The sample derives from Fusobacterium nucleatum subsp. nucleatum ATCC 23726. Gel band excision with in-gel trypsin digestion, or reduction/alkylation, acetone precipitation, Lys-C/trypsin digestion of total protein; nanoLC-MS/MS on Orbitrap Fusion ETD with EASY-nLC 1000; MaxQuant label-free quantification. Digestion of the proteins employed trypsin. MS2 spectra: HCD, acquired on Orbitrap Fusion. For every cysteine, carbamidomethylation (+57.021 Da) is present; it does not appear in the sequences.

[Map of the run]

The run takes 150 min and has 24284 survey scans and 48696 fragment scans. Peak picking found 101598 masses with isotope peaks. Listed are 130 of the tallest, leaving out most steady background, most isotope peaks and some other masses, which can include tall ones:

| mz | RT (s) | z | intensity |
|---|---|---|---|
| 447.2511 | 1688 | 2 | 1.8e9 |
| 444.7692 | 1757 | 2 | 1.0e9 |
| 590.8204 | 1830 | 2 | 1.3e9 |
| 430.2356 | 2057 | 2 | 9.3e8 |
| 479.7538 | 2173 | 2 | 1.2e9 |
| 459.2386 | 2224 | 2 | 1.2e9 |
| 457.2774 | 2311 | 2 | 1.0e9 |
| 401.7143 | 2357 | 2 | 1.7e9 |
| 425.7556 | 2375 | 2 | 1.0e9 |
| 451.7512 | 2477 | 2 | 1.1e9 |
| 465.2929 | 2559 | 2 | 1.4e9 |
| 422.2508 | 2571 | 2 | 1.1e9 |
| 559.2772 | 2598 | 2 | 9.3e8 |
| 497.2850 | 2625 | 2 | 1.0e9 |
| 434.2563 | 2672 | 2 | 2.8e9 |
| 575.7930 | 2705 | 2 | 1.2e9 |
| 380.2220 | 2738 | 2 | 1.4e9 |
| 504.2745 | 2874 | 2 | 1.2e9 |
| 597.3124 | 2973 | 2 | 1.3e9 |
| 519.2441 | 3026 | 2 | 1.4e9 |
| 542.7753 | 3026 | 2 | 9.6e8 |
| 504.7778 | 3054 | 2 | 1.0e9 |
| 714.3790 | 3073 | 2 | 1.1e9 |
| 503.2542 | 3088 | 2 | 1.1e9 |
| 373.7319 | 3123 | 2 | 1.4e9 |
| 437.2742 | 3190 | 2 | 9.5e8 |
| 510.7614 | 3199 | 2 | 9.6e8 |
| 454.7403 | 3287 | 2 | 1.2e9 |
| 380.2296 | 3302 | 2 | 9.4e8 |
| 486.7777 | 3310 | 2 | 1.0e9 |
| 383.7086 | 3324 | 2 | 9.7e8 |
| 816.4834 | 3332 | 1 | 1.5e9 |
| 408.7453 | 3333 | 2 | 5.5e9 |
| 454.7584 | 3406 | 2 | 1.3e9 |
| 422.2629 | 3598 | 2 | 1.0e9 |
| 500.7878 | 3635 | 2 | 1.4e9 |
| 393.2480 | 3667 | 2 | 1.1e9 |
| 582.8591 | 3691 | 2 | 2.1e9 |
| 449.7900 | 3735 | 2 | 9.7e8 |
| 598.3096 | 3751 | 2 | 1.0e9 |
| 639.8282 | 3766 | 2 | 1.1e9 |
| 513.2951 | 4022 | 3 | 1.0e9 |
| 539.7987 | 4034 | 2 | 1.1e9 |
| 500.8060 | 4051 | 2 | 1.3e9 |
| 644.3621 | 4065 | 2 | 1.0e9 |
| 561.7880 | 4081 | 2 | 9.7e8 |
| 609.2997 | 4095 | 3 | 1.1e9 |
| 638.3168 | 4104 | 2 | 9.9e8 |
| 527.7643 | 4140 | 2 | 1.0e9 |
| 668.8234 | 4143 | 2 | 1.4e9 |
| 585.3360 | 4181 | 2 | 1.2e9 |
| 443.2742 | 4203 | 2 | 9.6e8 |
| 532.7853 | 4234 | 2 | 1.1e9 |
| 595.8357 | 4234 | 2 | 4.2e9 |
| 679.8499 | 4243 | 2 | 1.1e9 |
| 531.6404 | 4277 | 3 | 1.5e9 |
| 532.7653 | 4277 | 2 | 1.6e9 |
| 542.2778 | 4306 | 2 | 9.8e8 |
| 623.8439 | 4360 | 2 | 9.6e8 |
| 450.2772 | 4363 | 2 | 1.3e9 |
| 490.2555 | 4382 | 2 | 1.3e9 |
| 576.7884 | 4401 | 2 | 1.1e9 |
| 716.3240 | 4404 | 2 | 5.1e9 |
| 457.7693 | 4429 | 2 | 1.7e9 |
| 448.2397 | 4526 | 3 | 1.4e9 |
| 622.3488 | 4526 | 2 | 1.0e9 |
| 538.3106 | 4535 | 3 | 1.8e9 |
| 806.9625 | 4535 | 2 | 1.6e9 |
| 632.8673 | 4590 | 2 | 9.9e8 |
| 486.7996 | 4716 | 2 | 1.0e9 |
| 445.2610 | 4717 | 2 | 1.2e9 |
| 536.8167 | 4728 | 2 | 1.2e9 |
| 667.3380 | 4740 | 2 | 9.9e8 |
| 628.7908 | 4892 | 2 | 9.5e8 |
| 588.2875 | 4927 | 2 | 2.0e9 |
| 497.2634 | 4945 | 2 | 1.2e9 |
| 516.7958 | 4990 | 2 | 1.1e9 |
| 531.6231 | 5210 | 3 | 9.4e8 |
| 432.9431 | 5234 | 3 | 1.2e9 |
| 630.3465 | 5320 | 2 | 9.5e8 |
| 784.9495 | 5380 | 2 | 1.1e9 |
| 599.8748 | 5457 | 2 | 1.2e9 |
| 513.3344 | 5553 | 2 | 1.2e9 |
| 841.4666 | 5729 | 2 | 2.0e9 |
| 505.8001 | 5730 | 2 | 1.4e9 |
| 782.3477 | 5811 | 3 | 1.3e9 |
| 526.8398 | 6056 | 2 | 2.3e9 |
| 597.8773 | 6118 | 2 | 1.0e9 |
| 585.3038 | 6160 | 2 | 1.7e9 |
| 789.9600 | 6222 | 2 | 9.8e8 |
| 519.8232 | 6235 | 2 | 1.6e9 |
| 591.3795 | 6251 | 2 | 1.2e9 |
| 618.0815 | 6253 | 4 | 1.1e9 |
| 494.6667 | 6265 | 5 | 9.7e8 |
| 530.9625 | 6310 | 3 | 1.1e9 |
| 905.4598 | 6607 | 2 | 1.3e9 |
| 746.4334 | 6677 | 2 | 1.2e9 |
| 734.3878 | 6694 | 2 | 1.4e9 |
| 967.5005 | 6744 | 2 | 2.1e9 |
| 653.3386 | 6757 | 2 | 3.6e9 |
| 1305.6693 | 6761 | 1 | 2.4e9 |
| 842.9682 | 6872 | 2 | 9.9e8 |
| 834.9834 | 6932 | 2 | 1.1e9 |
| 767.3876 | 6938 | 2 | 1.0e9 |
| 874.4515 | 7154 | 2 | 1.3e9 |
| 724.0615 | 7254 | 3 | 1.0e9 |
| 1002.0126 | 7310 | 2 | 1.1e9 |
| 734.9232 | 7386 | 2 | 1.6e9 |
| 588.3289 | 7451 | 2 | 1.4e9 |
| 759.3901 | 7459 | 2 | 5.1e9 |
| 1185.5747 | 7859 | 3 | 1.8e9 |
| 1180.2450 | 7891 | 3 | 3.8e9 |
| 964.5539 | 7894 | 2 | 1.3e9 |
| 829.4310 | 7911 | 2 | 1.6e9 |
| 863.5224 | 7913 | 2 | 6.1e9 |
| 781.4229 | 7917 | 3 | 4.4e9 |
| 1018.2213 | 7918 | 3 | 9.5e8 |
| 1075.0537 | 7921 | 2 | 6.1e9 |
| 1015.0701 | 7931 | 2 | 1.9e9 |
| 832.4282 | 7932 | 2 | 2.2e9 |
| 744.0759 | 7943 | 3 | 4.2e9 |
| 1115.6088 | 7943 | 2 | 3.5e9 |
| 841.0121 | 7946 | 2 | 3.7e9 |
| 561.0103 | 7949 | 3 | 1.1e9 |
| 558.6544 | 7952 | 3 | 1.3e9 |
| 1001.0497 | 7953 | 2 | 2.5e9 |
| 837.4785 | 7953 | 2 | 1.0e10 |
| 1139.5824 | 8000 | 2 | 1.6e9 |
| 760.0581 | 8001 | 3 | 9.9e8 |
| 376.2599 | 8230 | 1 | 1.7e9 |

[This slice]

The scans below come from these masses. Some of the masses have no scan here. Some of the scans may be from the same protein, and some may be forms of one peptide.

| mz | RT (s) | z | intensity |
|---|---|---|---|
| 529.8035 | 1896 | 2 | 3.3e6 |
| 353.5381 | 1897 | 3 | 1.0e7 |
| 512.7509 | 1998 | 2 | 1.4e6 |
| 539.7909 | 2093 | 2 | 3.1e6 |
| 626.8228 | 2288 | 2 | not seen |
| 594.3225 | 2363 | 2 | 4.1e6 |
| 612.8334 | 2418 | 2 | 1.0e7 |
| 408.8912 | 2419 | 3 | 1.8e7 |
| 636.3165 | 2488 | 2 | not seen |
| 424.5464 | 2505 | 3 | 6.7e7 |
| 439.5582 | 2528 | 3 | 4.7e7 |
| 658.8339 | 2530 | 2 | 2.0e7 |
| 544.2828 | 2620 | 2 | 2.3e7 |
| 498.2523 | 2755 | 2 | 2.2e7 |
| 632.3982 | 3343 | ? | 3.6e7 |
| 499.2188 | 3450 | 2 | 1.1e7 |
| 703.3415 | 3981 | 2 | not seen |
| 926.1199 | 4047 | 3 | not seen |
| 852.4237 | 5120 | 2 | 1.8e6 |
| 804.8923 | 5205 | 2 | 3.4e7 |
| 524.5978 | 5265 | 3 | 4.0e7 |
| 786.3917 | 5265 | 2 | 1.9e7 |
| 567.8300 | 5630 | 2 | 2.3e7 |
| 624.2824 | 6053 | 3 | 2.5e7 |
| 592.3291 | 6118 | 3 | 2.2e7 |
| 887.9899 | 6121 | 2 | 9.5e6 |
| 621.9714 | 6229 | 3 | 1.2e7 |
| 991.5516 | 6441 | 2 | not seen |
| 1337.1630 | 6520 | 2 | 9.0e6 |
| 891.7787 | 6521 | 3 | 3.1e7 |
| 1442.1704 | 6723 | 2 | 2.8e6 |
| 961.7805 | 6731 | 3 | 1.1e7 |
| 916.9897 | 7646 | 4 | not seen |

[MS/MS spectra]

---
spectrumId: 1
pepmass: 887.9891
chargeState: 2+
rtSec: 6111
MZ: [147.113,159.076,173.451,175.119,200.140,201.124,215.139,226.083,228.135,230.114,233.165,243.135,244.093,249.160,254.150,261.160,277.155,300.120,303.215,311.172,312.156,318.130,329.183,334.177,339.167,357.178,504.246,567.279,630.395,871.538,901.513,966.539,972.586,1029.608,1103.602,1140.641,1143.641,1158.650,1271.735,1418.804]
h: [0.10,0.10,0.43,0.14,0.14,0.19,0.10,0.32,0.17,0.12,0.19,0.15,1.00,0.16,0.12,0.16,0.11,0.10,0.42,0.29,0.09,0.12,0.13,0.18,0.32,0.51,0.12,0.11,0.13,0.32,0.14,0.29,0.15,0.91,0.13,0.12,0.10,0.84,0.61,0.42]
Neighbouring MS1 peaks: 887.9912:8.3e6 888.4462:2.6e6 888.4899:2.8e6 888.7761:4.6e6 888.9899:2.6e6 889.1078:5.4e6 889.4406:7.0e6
Marked peaks: 244.093 b2+, 1029.608 y10+, 1158.650 y11+, 1271.735 y12+, 357.178 b3+, 1418.804 y13+, 303.215 y2+, 871.538 y8+, 226.083 b2-H2O+, 339.167 b3-H2O+, 233.165 internal IF-CO, 228.135 internal NI, 261.160 internal IF, 243.135 internal LE, 972.586 y9+, 200.140 internal NI-CO, 630.395 y5+, 329.183 a3+, 1140.641 y11-H2O+, 230.114 internal TGA, 504.246 b4+, 147.113 y1+, 215.139 internal LE-CO, 159.076 internal GT
Top candidate: ENIFLEGTGALVLDRK, 99%

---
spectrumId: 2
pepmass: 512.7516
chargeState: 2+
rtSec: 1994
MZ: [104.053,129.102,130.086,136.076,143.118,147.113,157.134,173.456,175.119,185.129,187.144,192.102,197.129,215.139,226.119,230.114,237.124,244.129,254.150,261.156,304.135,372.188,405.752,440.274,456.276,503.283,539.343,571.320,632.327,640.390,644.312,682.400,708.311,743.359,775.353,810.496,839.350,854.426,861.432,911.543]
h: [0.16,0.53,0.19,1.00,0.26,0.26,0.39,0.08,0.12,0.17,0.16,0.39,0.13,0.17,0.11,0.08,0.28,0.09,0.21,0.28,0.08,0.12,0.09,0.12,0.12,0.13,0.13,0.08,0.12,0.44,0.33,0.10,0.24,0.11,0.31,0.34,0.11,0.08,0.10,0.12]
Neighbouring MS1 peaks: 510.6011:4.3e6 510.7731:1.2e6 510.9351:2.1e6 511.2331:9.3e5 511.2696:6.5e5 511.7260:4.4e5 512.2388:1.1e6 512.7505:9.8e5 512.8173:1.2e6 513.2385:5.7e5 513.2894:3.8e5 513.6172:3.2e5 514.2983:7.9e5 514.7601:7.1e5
Marked peaks: 136.076 Y immonium, 129.102 y1-H2O+, 237.124 a2+, 261.156 y2+, 147.113 y1+, 130.086 y1-NH3+, 503.283 y4+, 372.188 y3-H2O+, 632.327 y5+, 743.359 y6-NH3+, 861.432 y7+, 244.129 y2-NH3+
Top candidate: YTQELENK, 99%
Apparently also in the isolation window: LTGITVHRK (2+, m/z 512.82): 215.139 b2+, 440.274 y3+, 539.343 y4+, 640.390 y5+, 810.496 y7+, 911.543 y8+

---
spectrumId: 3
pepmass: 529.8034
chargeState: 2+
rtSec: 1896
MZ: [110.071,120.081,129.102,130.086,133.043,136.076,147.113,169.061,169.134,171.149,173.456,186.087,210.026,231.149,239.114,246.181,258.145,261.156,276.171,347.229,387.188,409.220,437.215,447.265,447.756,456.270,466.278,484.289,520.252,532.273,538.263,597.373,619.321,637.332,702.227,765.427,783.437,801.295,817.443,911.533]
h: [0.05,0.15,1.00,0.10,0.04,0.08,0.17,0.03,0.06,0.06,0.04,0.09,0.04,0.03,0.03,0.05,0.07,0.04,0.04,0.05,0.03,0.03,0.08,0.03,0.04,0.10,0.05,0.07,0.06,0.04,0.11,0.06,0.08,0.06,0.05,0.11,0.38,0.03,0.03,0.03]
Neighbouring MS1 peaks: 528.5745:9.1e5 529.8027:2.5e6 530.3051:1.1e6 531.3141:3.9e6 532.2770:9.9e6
Marked peaks: 129.102 y1-H2O+, 783.437 y7+, 147.113 y1+, 120.081 F immonium, 765.427 y7-H2O+, 130.086 y1-NH3+, 456.270 y8++, 437.215 internal GEIH, 484.289 y4+, 597.373 y5+, 347.229 y3+, 110.071 H immonium, 246.181 y2+, 466.278 y4-H2O+, 447.756 y8-NH3++, 276.171 b2+, 239.114 internal HT, 911.533 y8+, 447.265 y8-H2O++
Top candidate: FKGEIHTVK, 99%

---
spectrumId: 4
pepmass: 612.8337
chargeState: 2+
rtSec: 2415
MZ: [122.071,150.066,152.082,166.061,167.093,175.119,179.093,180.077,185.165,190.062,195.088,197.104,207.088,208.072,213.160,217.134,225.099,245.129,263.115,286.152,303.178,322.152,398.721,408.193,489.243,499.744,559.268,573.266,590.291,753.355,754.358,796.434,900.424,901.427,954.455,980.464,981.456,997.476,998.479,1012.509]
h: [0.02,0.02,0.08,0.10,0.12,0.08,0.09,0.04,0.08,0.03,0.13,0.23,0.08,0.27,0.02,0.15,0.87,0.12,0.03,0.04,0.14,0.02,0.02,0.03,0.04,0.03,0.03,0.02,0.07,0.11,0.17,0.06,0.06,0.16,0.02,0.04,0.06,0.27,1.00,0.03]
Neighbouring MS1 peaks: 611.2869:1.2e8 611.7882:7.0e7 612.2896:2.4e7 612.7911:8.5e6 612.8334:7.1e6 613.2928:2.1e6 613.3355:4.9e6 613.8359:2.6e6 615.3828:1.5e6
Marked peaks: 185.165 a2+, 796.434 y8+, 1012.509 y10+, 213.160 b2+, 398.721 y8++
Top candidate: VIDTPGHTIGSK, 60%

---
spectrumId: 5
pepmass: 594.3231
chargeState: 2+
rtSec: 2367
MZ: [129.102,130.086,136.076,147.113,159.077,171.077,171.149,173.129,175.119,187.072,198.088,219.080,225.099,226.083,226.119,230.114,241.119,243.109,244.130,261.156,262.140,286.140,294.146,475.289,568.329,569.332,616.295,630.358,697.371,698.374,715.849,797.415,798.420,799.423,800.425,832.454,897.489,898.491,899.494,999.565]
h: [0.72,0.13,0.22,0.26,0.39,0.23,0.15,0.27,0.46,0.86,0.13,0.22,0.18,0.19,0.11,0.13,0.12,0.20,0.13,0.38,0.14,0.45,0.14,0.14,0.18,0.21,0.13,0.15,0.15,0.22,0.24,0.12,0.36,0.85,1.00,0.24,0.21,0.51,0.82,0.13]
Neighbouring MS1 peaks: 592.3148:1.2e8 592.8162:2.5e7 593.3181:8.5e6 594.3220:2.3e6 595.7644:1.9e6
Marked peaks: 129.102 y1-H2O+, 261.156 y2+, 147.113 y1+, 832.454 y7+, 243.109 b2+, 226.083 b2-NH3+, 225.099 b2-H2O+, 475.289 y4+, 130.086 y1-NH3+, 244.130 y2-NH3+
Top candidate: QNITQQTINK, 99%

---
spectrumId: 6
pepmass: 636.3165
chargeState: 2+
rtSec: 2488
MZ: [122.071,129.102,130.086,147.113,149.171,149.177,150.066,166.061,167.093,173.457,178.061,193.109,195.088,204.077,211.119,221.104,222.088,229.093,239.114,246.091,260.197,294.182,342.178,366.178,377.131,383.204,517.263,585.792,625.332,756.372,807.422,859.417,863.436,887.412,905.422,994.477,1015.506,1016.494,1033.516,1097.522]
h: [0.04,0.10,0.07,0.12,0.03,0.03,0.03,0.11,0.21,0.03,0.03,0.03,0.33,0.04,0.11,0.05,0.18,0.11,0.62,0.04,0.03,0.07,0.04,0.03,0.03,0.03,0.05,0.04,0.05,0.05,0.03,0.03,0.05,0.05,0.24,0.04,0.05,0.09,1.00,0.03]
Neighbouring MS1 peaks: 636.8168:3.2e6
Marked peaks: 1033.516 y8+, 239.114 b2+, 147.113 y1+, 211.119 a2+, 129.102 y1-H2O+, 1016.494 y8-NH3+, 130.086 y1-NH3+, 625.332 internal PERLE, 756.372 internal PERLEM, 517.263 y8++, 221.104 b2-H2O+, 1015.506 y8-H2O+, 863.436 b7+, 585.792 y9++, 994.477 b8+, 807.422 y6+, 383.204 internal PER
Top candidate: THPERLEMMK, 99%

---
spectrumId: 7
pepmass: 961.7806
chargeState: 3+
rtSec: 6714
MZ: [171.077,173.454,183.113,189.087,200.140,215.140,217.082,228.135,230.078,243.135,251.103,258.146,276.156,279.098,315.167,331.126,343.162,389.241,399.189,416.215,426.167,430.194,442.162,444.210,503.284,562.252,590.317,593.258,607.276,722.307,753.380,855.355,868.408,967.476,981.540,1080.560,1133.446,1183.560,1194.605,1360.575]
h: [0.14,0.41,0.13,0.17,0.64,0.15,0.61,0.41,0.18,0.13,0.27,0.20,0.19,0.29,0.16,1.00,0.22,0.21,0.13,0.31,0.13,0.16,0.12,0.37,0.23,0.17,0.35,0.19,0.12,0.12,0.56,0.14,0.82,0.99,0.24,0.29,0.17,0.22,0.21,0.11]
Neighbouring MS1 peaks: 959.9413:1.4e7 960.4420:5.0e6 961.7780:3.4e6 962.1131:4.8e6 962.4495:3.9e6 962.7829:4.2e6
Marked peaks: 331.126 b3+, 967.476 y8+, 868.408 y7+, 200.140 internal KA, 217.082 b2+, 753.380 y6+, 228.135 internal NL, 444.210 b4+, 590.317 y5+, 416.215 a4+, 279.098 internal YD, 1080.560 y9+, 251.103 internal YS, 503.284 y4+, 343.162 internal DNL, 1194.605 y10+, 389.241 y3+, 258.146 y2-H2O+, 276.156 y2+, 230.078 internal DN, 189.087 a2+, 430.194 internal DKAD, 315.167 internal DKA, 215.140 internal LE-CO, 243.135 internal LE, 426.167 internal DYF, 722.307 b6+, 442.162 internal YDY, 607.276 b5+
Top candidate: TDNLYDYFDKADDLNIVDYSNLEK, 99%

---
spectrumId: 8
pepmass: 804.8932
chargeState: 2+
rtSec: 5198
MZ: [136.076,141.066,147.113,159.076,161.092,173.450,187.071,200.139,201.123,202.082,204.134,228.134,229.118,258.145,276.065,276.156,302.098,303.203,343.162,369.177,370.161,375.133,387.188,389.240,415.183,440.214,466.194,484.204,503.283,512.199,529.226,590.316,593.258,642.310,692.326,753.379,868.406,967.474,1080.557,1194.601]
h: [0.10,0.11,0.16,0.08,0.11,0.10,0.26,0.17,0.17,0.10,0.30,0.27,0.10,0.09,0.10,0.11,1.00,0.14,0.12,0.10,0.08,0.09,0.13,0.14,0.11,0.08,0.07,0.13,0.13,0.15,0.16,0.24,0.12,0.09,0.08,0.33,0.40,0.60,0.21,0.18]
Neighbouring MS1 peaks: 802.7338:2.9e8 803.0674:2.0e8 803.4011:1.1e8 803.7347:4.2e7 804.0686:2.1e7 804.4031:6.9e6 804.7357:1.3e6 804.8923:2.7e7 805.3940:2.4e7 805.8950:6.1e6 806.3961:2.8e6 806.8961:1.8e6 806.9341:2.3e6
Against scan 7, the neutral mass is about 1274.55 Da lighter. The peaks in common include that scan's y3+, y4+, y5+, y6+, y7+, y8+, y9+ and y10+.
Marked peaks: 302.098 b3+, 967.474 y8+, 868.406 y7+, 753.379 y6+, 228.134 internal LN, 187.071 b2+, 590.316 y5+, 1080.557 y9+, 1194.601 y10+, 200.139 internal LN-CO, 201.123 internal DL-CO, 529.226 b5+, 147.113 y1+, 512.199 b5-NH3+, 389.240 y3+, 387.188 a4+, 503.283 y4+, 343.162 internal DLN, 276.156 y2+, 415.183 b4+, 229.118 internal DL, 136.076 Y immonium, 202.082 internal SN, 642.310 b6+, 258.145 y2-H2O+, 159.076 a2+
Top candidate: ADDLNIVDYSNLEK, 99%

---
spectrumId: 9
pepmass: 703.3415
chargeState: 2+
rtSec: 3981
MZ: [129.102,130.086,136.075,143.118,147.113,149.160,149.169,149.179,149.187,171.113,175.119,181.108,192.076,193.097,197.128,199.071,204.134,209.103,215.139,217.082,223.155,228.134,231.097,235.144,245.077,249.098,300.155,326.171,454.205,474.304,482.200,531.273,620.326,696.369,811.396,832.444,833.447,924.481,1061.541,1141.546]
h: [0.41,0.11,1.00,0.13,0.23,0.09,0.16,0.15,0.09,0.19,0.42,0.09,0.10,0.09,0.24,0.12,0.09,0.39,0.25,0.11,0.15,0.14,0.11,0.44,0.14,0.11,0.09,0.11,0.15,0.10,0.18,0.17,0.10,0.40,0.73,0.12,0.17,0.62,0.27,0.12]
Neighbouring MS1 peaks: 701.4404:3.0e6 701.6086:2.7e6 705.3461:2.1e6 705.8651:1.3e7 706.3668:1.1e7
Marked peaks: 811.396 y7+, 924.481 y8+, 175.119 y1+, 696.369 y6+, 1061.541 y9+, 482.200 b4+, 531.273 y9++, 454.205 a4+, 199.071 b2-H2O+, 217.082 b2+
Top candidate: DTQHIDSLSSFR, 99%

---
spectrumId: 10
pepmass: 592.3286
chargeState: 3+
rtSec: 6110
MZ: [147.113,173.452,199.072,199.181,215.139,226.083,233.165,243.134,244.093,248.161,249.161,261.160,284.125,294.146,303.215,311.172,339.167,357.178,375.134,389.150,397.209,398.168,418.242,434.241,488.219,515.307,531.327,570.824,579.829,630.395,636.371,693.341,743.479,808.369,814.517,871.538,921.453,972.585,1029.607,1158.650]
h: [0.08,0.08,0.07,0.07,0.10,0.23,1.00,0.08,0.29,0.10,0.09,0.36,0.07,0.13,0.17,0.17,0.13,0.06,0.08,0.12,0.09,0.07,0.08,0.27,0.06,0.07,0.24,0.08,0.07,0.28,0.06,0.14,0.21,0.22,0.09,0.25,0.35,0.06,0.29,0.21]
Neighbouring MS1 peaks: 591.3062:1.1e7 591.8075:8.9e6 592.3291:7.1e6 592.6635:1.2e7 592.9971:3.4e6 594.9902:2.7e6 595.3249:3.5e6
Same neutral mass as scan 1, in a different charge state and at about the same time. The peaks in common include scan 1's b3+, y1+, y2+, y5+, y8+, y9+, y10+ and y11+.
Marked peaks: 233.165 internal IF-CO, 261.160 internal IF, 1029.607 y10+, 244.093 b2+, 630.395 y5+, 871.538 y8+, 531.327 y4+, 226.083 b2-H2O+, 743.479 y6+, 1158.650 y11+, 303.215 y2+, 339.167 b3-H2O+, 215.139 internal LE-CO, 814.517 y7+, 243.134 internal LE, 147.113 y1+, 570.824 y11-H2O++, 418.242 y3+, 515.307 y10++, 579.829 y11++, 972.585 y9+, 636.371 y12++, 357.178 b3+
Top candidate: ENIFLEGTGALVLDRK, 99%

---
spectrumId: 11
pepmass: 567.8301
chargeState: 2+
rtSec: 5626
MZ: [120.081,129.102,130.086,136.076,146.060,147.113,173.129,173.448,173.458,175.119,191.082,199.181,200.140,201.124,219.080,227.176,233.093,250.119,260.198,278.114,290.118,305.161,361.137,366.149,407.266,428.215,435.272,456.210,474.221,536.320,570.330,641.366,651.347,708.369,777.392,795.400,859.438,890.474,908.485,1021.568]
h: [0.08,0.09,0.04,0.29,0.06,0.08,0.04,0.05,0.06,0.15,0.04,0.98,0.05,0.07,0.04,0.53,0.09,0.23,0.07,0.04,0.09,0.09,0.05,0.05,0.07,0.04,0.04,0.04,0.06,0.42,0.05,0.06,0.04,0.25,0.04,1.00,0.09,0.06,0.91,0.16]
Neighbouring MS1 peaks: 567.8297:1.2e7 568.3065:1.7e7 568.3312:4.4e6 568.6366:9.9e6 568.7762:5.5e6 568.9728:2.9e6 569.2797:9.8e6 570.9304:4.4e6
Marked peaks: 795.400 y7+, 199.181 a2+, 908.485 y8+, 227.176 b2+, 536.320 y4+, 708.369 y6+, 1021.568 y9+, 175.119 y1+, 305.161 y2-NH3+, 120.081 F immonium, 201.124 internal IS, 890.474 y8-H2O+, 361.137 internal SGDT, 651.347 y5+, 435.272 y3+, 777.392 y7-H2O+, 173.129 internal IS-CO
Top candidate: ILISGDTLFR, 99%
Apparently also in the isolation window: NYSMAYFLK (2+, m/z 568.78): 147.113 y1+, 260.198 y2+, 278.114 b2+, 407.266 y3+, 570.330 y4+, 641.366 y5+, 859.438 y7+

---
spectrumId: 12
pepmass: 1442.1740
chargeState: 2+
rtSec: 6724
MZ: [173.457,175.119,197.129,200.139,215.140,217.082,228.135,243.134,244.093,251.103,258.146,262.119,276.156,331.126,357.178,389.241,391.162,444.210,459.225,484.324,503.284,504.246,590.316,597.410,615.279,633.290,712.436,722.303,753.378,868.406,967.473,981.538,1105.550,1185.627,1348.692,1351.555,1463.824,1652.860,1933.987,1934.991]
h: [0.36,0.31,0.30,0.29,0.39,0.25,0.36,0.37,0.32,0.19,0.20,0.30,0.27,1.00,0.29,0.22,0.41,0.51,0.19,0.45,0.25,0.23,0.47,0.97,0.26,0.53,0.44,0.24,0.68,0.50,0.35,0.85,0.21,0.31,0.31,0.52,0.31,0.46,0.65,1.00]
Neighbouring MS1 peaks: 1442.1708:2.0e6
The same neutral mass as scan 7, in a different charge state and at about the same time. The peaks in common include that scan's b6+, y2+, y3+, y4+, y5+, y6+, y7+ and y8+.
Marked peaks: 331.126 b3+, 753.378 y6+, 444.210 b4+, 868.406 y7+, 590.316 y5+, 967.473 y8+, 357.178 internal NLE, 276.156 y2+, 503.284 y4+, 217.082 b2+, 722.303 b6+, 389.241 y3+, 258.146 y2-H2O+
Top candidate: TDNLYDYFDKADDLNIVDYSNLEK, 90%

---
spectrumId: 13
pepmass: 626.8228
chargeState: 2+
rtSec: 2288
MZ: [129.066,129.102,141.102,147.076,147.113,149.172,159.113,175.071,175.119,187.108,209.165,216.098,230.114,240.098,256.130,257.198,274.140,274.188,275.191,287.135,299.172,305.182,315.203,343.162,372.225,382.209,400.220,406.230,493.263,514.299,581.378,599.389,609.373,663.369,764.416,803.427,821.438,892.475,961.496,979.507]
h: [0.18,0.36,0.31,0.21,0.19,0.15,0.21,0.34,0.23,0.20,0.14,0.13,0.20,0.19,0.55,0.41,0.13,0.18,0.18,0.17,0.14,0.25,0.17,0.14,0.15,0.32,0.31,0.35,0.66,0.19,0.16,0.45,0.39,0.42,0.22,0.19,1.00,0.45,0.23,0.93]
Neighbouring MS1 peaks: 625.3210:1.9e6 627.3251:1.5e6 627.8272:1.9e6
Marked peaks: 821.438 y9+, 979.507 y11+, 493.263 y5+, 256.130 b3-H2O+, 892.475 y10+, 663.369 y7+, 129.102 y1-H2O+, 406.230 y4+, 175.071 b2+, 305.182 y3+, 961.496 y11-H2O+, 764.416 y8+, 159.113 internal SV-CO, 147.076 a2+, 230.114 internal AGT, 187.108 internal SV, 803.427 y9-H2O+, 147.113 y1+, 129.066 internal AG, 287.135 internal AGTG, 343.162 b4-H2O+, 274.140 b3+, 216.098 internal SAG
Top candidate: SSVSAGTGISTGTK, 99%

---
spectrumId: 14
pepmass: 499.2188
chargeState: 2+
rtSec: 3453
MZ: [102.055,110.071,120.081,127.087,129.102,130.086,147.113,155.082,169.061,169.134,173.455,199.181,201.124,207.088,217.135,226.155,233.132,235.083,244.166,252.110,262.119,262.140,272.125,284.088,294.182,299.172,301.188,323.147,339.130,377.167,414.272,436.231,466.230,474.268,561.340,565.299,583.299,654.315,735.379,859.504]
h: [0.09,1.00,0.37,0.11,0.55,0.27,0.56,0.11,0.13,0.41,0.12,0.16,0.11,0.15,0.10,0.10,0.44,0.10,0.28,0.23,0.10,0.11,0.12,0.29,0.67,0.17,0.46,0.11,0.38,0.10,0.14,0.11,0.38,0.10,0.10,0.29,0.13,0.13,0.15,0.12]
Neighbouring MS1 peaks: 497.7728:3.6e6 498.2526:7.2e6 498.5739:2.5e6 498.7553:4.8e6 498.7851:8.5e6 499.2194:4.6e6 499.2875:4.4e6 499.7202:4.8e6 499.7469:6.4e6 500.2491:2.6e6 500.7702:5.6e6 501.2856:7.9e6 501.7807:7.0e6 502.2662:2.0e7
Marked peaks: 294.182 y2+, 147.113 y1+, 129.102 y1-H2O+, 466.230 y4+, 120.081 F immonium, 565.299 y5+, 284.088 b3-H2O+, 130.086 y1-NH3+, 169.061 b2-H2O+, 272.125 internal VGD, 102.055 a1+
Top candidate: EGDMVGDFK, 99%
Apparently also in the isolation window: HNALFIGPK (2+, m/z 498.79): 244.166 y2+, 252.110 b2+, 301.188 y3+, 323.147 b3+, 414.272 y4+, 436.231 b4+, 561.340 y5+, 583.299 b5+, 859.504 y8+

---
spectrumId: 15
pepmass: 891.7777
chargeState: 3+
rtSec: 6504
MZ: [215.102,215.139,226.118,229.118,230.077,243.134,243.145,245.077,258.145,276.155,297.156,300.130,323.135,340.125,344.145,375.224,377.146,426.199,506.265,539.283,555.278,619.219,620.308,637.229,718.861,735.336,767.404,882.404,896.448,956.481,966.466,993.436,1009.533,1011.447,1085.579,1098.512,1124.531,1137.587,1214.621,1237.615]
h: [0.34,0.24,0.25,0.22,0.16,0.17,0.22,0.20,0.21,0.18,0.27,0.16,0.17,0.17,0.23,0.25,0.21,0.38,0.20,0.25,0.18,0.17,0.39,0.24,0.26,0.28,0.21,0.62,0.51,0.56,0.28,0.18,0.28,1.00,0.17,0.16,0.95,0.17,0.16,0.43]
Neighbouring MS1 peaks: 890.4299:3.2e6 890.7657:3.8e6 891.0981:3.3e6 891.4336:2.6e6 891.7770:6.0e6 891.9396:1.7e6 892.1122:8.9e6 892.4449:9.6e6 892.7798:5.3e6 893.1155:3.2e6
Marked peaks: 1011.447 y8+, 1124.531 y9+, 882.404 y7+, 896.448 b8+, 1237.615 y10+, 620.308 y5+, 426.199 internal PAQE, 735.336 y6+, 1009.533 b9+, 297.156 internal PAQ, 718.861 b13++, 539.283 internal PAQEI, 375.224 y3+, 215.139 internal EI-CO, 229.118 b2+, 243.145 internal NK, 258.145 y2-H2O+, 377.146 internal FDN, 767.404 b7+, 506.265 y4+, 276.155 y2+, 993.436 y8-H2O+, 1137.587 b10+, 243.134 internal EI, 230.077 internal DN, 300.130 internal NNA
Top candidate: LDNKPAQEIQNNALIEFDNMVEK, 99%

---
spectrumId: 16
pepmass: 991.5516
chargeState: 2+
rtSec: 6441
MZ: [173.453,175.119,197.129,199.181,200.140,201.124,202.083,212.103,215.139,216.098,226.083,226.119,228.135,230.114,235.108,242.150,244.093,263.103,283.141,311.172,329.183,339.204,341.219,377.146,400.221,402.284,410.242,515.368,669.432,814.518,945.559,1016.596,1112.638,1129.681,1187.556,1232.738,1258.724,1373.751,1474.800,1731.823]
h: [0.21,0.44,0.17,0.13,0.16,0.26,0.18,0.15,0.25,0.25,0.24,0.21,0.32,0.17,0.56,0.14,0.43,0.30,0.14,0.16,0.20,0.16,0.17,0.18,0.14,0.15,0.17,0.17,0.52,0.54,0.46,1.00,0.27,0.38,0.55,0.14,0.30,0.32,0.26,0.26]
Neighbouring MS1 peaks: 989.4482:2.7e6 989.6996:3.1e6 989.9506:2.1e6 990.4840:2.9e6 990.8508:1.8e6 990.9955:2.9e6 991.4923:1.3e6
Marked peaks: 669.432 y6+, 1112.638 y10+, 202.083 b2+
Top candidate: NSSQINLISNELPQIAIK, 60%

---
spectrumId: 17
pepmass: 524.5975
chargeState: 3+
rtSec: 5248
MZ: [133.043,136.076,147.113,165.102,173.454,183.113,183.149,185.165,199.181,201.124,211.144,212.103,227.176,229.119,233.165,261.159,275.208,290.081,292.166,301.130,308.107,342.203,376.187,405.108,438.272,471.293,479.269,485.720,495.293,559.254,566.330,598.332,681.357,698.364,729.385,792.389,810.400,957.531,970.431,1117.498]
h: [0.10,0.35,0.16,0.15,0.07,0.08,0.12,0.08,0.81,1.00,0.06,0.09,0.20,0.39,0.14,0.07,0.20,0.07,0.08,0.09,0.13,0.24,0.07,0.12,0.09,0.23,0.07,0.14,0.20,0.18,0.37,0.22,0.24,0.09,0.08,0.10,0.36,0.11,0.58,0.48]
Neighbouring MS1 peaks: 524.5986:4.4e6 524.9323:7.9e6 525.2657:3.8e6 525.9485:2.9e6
Marked peaks: 201.124 internal LD-CO, 199.181 a2+, 970.431 y8+, 1117.498 y9+, 229.119 internal LD, 566.330 y5+, 810.400 y7+, 136.076 Y immonium, 681.357 y6+, 342.203 b3+, 227.176 b2+, 275.208 y2+, 495.293 y4+, 559.254 y9++, 147.113 y1+, 233.165 internal IF-CO, 485.720 y8++, 308.107 internal FC, 405.108 internal CED, 133.043 C(cam) immonium, 792.389 y7-H2O+, 438.272 y3+, 292.166 internal YK, 290.081 internal CE, 376.187 internal DIF, 261.159 internal IF
Top candidate: LLDIFCEDAGYKK, 99%

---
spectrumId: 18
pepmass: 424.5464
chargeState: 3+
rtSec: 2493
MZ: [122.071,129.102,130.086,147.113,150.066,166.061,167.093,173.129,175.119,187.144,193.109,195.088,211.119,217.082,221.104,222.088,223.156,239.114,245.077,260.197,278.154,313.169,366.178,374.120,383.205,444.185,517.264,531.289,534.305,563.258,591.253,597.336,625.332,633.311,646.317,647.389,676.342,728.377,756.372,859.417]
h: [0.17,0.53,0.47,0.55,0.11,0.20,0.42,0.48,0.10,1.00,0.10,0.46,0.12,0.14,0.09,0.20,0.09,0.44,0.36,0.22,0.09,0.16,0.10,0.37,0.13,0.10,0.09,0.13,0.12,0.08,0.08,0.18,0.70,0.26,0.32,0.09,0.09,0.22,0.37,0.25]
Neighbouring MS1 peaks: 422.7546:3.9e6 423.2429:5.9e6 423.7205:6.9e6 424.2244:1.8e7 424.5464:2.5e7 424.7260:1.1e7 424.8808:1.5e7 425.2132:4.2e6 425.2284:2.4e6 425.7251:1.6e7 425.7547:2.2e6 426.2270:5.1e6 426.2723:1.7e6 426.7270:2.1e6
Same neutral mass as scan 6, in a different charge state and at about the same time. The peaks in common include that scan's b2+, y1+ and y8++.
Marked peaks: 625.332 internal PERLE, 147.113 y1+, 129.102 y1-H2O+, 130.086 y1-NH3+, 239.114 b2+, 756.372 internal PERLEM, 633.311 y5-H2O+, 383.205 internal PER, 211.119 a2+, 517.264 y8++, 221.104 b2-H2O+, 278.154 y2+, 563.258 b9++
Top candidate: THPERLEMMK, 90%

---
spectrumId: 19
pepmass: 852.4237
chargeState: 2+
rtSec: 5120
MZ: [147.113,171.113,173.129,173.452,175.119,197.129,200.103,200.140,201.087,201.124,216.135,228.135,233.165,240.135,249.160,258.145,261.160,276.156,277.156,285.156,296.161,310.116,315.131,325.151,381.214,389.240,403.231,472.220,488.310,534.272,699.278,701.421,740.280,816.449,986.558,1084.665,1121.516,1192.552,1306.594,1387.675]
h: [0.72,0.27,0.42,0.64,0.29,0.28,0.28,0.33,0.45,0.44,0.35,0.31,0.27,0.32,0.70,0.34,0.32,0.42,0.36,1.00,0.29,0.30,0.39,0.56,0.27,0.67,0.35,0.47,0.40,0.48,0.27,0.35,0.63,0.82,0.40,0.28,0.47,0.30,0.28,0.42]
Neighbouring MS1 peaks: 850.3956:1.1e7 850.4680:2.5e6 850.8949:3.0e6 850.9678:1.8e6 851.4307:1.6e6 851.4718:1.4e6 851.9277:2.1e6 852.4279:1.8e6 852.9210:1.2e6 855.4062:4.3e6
Marked peaks: 285.156 b3+, 147.113 y1+, 534.272 y5+, 1121.516 y10+, 201.124 y2-NH3+, 403.231 y4+, 200.140 y2-H2O+, 1192.552 y11+, 1306.594 y12+, 381.214 b4-NH3+, 171.113 b2+
Top candidate: IGNLNASEEEIMNAAK, 90%

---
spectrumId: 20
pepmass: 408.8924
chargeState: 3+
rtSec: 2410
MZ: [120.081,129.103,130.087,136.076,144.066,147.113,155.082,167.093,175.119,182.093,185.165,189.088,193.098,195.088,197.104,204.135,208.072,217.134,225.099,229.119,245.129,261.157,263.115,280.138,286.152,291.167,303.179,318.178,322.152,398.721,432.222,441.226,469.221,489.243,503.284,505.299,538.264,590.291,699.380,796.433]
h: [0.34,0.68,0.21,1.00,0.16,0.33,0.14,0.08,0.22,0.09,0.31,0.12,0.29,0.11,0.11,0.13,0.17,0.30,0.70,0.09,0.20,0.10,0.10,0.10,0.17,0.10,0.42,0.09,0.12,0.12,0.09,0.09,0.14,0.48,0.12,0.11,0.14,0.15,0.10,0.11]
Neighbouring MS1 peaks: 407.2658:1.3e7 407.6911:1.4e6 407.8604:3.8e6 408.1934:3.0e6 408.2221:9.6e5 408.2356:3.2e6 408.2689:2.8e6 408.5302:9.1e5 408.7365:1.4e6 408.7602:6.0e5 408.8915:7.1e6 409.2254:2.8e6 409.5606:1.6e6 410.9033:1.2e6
Marked peaks: 129.103 y1-H2O+, 147.113 y1+, 185.165 a2+, 130.087 y1-NH3+, 398.721 y8++, 505.299 y5+, 796.433 y8+, 699.380 y7+, 291.167 y3+
Top candidate: VIDTPGHTIGSK, 90%
Apparently also in the isolation window: SHPFYTGEQR (3+, m/z 407.86): 175.119 y1+, 225.099 b2+, 303.179 y2+, 322.152 b3+, 432.222 y3+, 469.221 b4+, 489.243 y4+, 590.291 y5+

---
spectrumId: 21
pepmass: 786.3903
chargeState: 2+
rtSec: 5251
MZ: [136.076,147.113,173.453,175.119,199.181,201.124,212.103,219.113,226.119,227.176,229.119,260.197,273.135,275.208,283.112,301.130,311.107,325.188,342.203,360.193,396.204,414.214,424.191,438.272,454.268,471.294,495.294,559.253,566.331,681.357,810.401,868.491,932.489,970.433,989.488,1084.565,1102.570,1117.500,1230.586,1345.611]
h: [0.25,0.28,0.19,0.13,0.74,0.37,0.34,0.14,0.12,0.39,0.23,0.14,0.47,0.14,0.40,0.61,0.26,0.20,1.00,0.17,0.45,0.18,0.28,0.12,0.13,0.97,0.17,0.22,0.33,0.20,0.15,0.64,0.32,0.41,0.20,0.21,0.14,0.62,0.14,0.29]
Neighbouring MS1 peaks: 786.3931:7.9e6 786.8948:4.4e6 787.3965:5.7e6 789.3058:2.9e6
The same neutral mass as scan 17, at another charge and at about the same time. Shared peaks include that scan's y3+, y4+, y5+, y6+, y7+, y8+, y9+ and y9++.
Marked peaks: 342.203 b3+, 199.181 a2+, 1117.500 y9+, 970.433 y8+, 227.176 b2+, 201.124 internal LD-CO, 566.331 y5+, 1345.611 y11+, 147.113 y1+, 136.076 Y immonium, 229.119 internal LD, 559.253 y9++, 681.357 y6+, 495.294 y4+, 810.401 y7+, 275.208 y2+, 1230.586 y10+, 438.272 y3+
Top candidate: LLDIFCEDAGYKK, 99%
Apparently also in the isolation window: HYLLGNYGAIPNLK (2+, m/z 786.93): 260.197 y2+, 301.130 b2+, 414.214 b3+, 471.294 y4+, 989.488 b9+, 1102.570 b10+

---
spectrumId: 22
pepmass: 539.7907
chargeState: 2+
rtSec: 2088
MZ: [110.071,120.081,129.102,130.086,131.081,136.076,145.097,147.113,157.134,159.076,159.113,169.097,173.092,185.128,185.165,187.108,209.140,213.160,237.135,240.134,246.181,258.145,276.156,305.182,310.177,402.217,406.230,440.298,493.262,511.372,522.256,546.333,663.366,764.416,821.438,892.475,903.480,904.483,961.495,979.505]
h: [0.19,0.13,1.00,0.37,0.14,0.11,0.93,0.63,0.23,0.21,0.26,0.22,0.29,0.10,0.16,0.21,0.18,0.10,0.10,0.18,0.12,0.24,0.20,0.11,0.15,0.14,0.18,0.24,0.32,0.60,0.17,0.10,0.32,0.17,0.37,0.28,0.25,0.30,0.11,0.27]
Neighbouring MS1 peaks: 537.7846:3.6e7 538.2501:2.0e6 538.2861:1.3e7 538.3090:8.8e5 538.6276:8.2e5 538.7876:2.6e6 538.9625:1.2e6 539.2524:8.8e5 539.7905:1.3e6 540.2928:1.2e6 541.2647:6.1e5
Against scan 13, this peptide measures about 174.06 Da lighter. Shared peaks include that scan's y3+, y4+, y5+, y7+, y8+, y9+, y10+ and y11+.
Marked peaks: 129.102 y1-H2O+, 147.113 y1+, 821.438 y9+, 130.086 y1-NH3+, 663.366 y7+, 493.262 y5+, 892.475 y10+, 979.505 y11+, 159.113 a2+, 258.145 b3+, 169.097 b2-H2O+, 187.108 b2+, 159.076 internal SA, 240.134 b3-H2O+, 406.230 y4+, 764.416 y8+, 131.081 internal SA-CO, 402.217 y9-H2O++, 961.495 y11-H2O+, 305.182 y3+
Top candidate: VSAGTGISTGTK, 99%

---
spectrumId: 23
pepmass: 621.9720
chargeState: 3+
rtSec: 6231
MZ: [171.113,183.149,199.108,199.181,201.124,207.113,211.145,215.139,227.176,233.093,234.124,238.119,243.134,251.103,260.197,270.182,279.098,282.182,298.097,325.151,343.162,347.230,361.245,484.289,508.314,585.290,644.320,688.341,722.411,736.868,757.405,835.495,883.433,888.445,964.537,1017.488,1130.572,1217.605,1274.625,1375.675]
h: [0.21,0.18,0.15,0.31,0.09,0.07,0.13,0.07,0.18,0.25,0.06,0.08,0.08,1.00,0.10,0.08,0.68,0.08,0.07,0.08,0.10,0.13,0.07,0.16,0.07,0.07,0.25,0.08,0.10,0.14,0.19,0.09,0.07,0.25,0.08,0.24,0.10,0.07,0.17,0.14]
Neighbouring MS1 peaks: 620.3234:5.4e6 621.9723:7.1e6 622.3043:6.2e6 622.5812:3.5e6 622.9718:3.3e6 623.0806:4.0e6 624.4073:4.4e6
Marked peaks: 251.103 a2+, 279.098 b2+, 888.445 y7+, 644.320 y5+, 1017.488 y8+, 171.113 internal PT-CO, 757.405 y6+, 183.149 internal LP-CO, 1274.625 y11+, 484.289 y4+, 199.108 internal PT, 1375.675 y12+, 736.868 y13++, 211.145 internal LP, 347.230 y3+, 343.162 internal PTGS, 1130.572 y9+, 260.197 y2+, 201.124 internal SL, 688.341 y12++, 243.134 internal LE, 215.139 internal LE-CO, 585.290 internal PTGSLE, 1217.605 y10+, 298.097 internal CH
Top candidate: YDLPTGSLEMLCHSLK, 99%

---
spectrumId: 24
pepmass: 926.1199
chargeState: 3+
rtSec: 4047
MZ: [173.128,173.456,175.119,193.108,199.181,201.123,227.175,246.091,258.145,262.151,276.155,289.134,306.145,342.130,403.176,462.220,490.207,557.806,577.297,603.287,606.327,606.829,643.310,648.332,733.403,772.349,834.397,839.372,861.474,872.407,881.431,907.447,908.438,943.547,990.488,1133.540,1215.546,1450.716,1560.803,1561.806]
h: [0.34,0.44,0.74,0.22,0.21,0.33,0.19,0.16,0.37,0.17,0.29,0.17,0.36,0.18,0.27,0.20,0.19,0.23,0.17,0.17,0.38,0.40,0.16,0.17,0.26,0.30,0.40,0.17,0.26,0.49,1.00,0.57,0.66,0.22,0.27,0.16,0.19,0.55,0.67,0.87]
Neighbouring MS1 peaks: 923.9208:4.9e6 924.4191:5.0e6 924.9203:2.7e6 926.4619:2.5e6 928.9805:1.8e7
Marked peaks: 258.145 y2-H2O+, 276.155 y2+, 462.220 y4+, 1215.546 y22-NH3++
Top candidate: KLSNLPDETVVYN(deam)GHTDNTTIGEEK isolated at M+1, 35% / VKANDDITNNDDGTITVTGNKNIGMR, 10% / KLSN(deam)LPDETVVYNGHTDNTTIGEEK isolated at M+1, 10% / KLSNLPDETVVYNGHTDNTTIGEEK isolated at M+2, 5%

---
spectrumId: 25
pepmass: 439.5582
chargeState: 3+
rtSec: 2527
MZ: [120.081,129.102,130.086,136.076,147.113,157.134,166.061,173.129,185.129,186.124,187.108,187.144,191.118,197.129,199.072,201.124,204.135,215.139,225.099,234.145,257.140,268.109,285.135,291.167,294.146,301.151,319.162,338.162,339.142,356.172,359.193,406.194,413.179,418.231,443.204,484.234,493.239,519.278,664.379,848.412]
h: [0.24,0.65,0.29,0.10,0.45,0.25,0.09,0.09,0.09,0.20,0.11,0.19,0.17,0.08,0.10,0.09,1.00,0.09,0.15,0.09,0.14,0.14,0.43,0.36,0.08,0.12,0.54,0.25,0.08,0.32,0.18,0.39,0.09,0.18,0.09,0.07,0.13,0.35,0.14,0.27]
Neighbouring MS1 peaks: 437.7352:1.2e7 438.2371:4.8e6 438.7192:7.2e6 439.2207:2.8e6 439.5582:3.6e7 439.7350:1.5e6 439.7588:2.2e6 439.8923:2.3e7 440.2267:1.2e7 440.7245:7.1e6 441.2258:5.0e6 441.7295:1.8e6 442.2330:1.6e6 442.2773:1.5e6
Marked peaks: 204.135 y2+, 129.102 y1-H2O+, 319.162 y3+, 147.113 y1+, 285.135 internal FH, 519.278 y5+, 356.172 internal AFH, 130.086 y1-NH3+, 848.412 y8+, 157.134 a2+, 120.081 F immonium, 186.124 y2-H2O+, 418.231 y4+, 225.099 internal HS, 257.140 internal FH-CO, 493.239 y9++, 301.151 y3-H2O+, 187.108 y2-NH3+, 185.129 b2+, 201.124 internal TV, 443.204 internal AFHS, 173.129 internal TV-CO, 339.142 internal HSN, 484.234 y9-H2O++
Top candidate: IAFHSNQTVDGK, 99%

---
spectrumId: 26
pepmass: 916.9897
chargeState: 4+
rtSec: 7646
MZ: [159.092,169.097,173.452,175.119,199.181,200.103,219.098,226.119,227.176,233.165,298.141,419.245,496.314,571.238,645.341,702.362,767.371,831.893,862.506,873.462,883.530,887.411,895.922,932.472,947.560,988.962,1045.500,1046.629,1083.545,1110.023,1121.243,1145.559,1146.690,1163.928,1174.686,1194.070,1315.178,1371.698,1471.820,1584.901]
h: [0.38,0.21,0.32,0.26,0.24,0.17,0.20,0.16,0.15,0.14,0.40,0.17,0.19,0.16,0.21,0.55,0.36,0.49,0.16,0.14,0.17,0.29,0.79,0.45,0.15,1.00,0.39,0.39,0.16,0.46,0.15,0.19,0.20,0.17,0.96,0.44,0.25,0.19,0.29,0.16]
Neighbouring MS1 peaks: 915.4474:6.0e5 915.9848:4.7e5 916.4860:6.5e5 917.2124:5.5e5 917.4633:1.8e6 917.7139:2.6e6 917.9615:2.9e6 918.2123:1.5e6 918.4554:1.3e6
Marked peaks: none made
Top candidate: none found

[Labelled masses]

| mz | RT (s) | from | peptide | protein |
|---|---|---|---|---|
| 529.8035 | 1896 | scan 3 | FKGEIHTVK | Metallo-beta-lactamase domain protein (D5RD09) |
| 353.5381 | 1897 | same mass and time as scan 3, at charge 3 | FKGEIHTVK | Metallo-beta-lactamase domain protein (D5RD09) |
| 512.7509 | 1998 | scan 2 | YTQELENK | Fic family protein (D5RE58) |
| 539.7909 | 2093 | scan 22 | VSAGTGISTGTK | Lipoprotein (D5RBM3) |
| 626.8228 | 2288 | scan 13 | SSVSAGTGISTGTK | Lipoprotein (D5RBM3) |
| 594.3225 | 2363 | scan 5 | QNITQQTINK | Fic family protein (D5RE58) |
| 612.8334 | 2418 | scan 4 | VIDTPGHTIGSK (uncertain) | Metallo-beta-lactamase domain protein (D5RD09), if the peptide is right |
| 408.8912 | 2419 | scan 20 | VIDTPGHTIGSK | Metallo-beta-lactamase domain protein (D5RD09) |
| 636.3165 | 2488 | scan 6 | THPERLEMMK | rpmG |
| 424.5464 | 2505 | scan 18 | THPERLEMMK | rpmG |
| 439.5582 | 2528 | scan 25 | IAFHSNQTVDGK | Amidinotransferase (D5RB03) |
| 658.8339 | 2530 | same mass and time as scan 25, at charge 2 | IAFHSNQTVDGK | Amidinotransferase (D5RB03) |
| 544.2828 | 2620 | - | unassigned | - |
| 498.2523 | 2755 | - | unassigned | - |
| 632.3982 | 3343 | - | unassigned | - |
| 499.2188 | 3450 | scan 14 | EGDMVGDFK | Metallo-beta-lactamase domain protein (D5RD09) |
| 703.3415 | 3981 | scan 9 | DTQHIDSLSSFR | Fic family protein (D5RE58) |
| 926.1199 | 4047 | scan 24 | KLSNLPDETVVYN(deam)GHTDNTTIGEEK isolated at M+1 (only a guess) | Metallo-beta-lactamase domain protein (D5RD09), if the peptide is right |
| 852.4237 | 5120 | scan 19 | IGNLNASEEEIMNAAK | ABC transporter, ATP-binding protein (D5RAM3) |
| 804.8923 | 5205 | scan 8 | ADDLNIVDYSNLEK | Amidinotransferase (D5RB03) |
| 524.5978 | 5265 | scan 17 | LLDIFCEDAGYKK | Amidinotransferase (D5RB03) |
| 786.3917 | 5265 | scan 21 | LLDIFCEDAGYKK | Amidinotransferase (D5RB03) |
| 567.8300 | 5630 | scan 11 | ILISGDTLFR | Metallo-beta-lactamase domain protein (D5RD09) |
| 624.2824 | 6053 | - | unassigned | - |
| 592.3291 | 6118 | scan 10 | ENIFLEGTGALVLDRK | Amidinotransferase (D5RB03) |
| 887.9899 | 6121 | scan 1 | ENIFLEGTGALVLDRK | Amidinotransferase (D5RB03) |
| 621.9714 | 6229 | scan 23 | YDLPTGSLEMLCHSLK | Metallo-beta-lactamase domain protein (D5RD09) |
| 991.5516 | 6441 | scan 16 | NSSQINLISNELPQIAIK (uncertain) | Fic family protein (D5RE58), if the peptide is right |
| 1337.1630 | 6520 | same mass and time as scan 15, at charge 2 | LDNKPAQEIQNNALIEFDNMVEK | Amidinotransferase (D5RB03) |
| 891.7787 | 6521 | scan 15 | LDNKPAQEIQNNALIEFDNMVEK | Amidinotransferase (D5RB03) |
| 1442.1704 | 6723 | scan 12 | TDNLYDYFDKADDLNIVDYSNLEK | Amidinotransferase (D5RB03) |
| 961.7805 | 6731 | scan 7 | TDNLYDYFDKADDLNIVDYSNLEK | Amidinotransferase (D5RB03) |
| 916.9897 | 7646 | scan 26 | unassigned | - |

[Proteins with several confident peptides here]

- Scans 1, 7, 8, 10, 12, 15, 17, 21 and 25: 6 peptides of Amidinotransferase (HMPREF0397_0388, D5RB03). These scans cover residues 36-58, 110-149 and 165-189 of its 310 residues.
- Scans 2, 5 and 9: 3 peptides of Fic family protein (HMPREF0397_1493, D5RE58). These scans cover residues 150-161 and 380-397 of its 420 residues. Scan 16 may belong here too.
- Scans 3, 11, 14, 20 and 23: 5 peptides of Metallo-beta-lactamase domain protein (HMPREF0397_1094, D5RD09). These scans cover residues 105-134, 143-152 and 158-173 of its 207 residues. Scans 4 and 24 may belong here too.
- Scans 13 and 22: 2 peptides of Lipoprotein (HMPREF0397_0608, D5RBM3). These scans cover residues 33-46 of its 102 residues.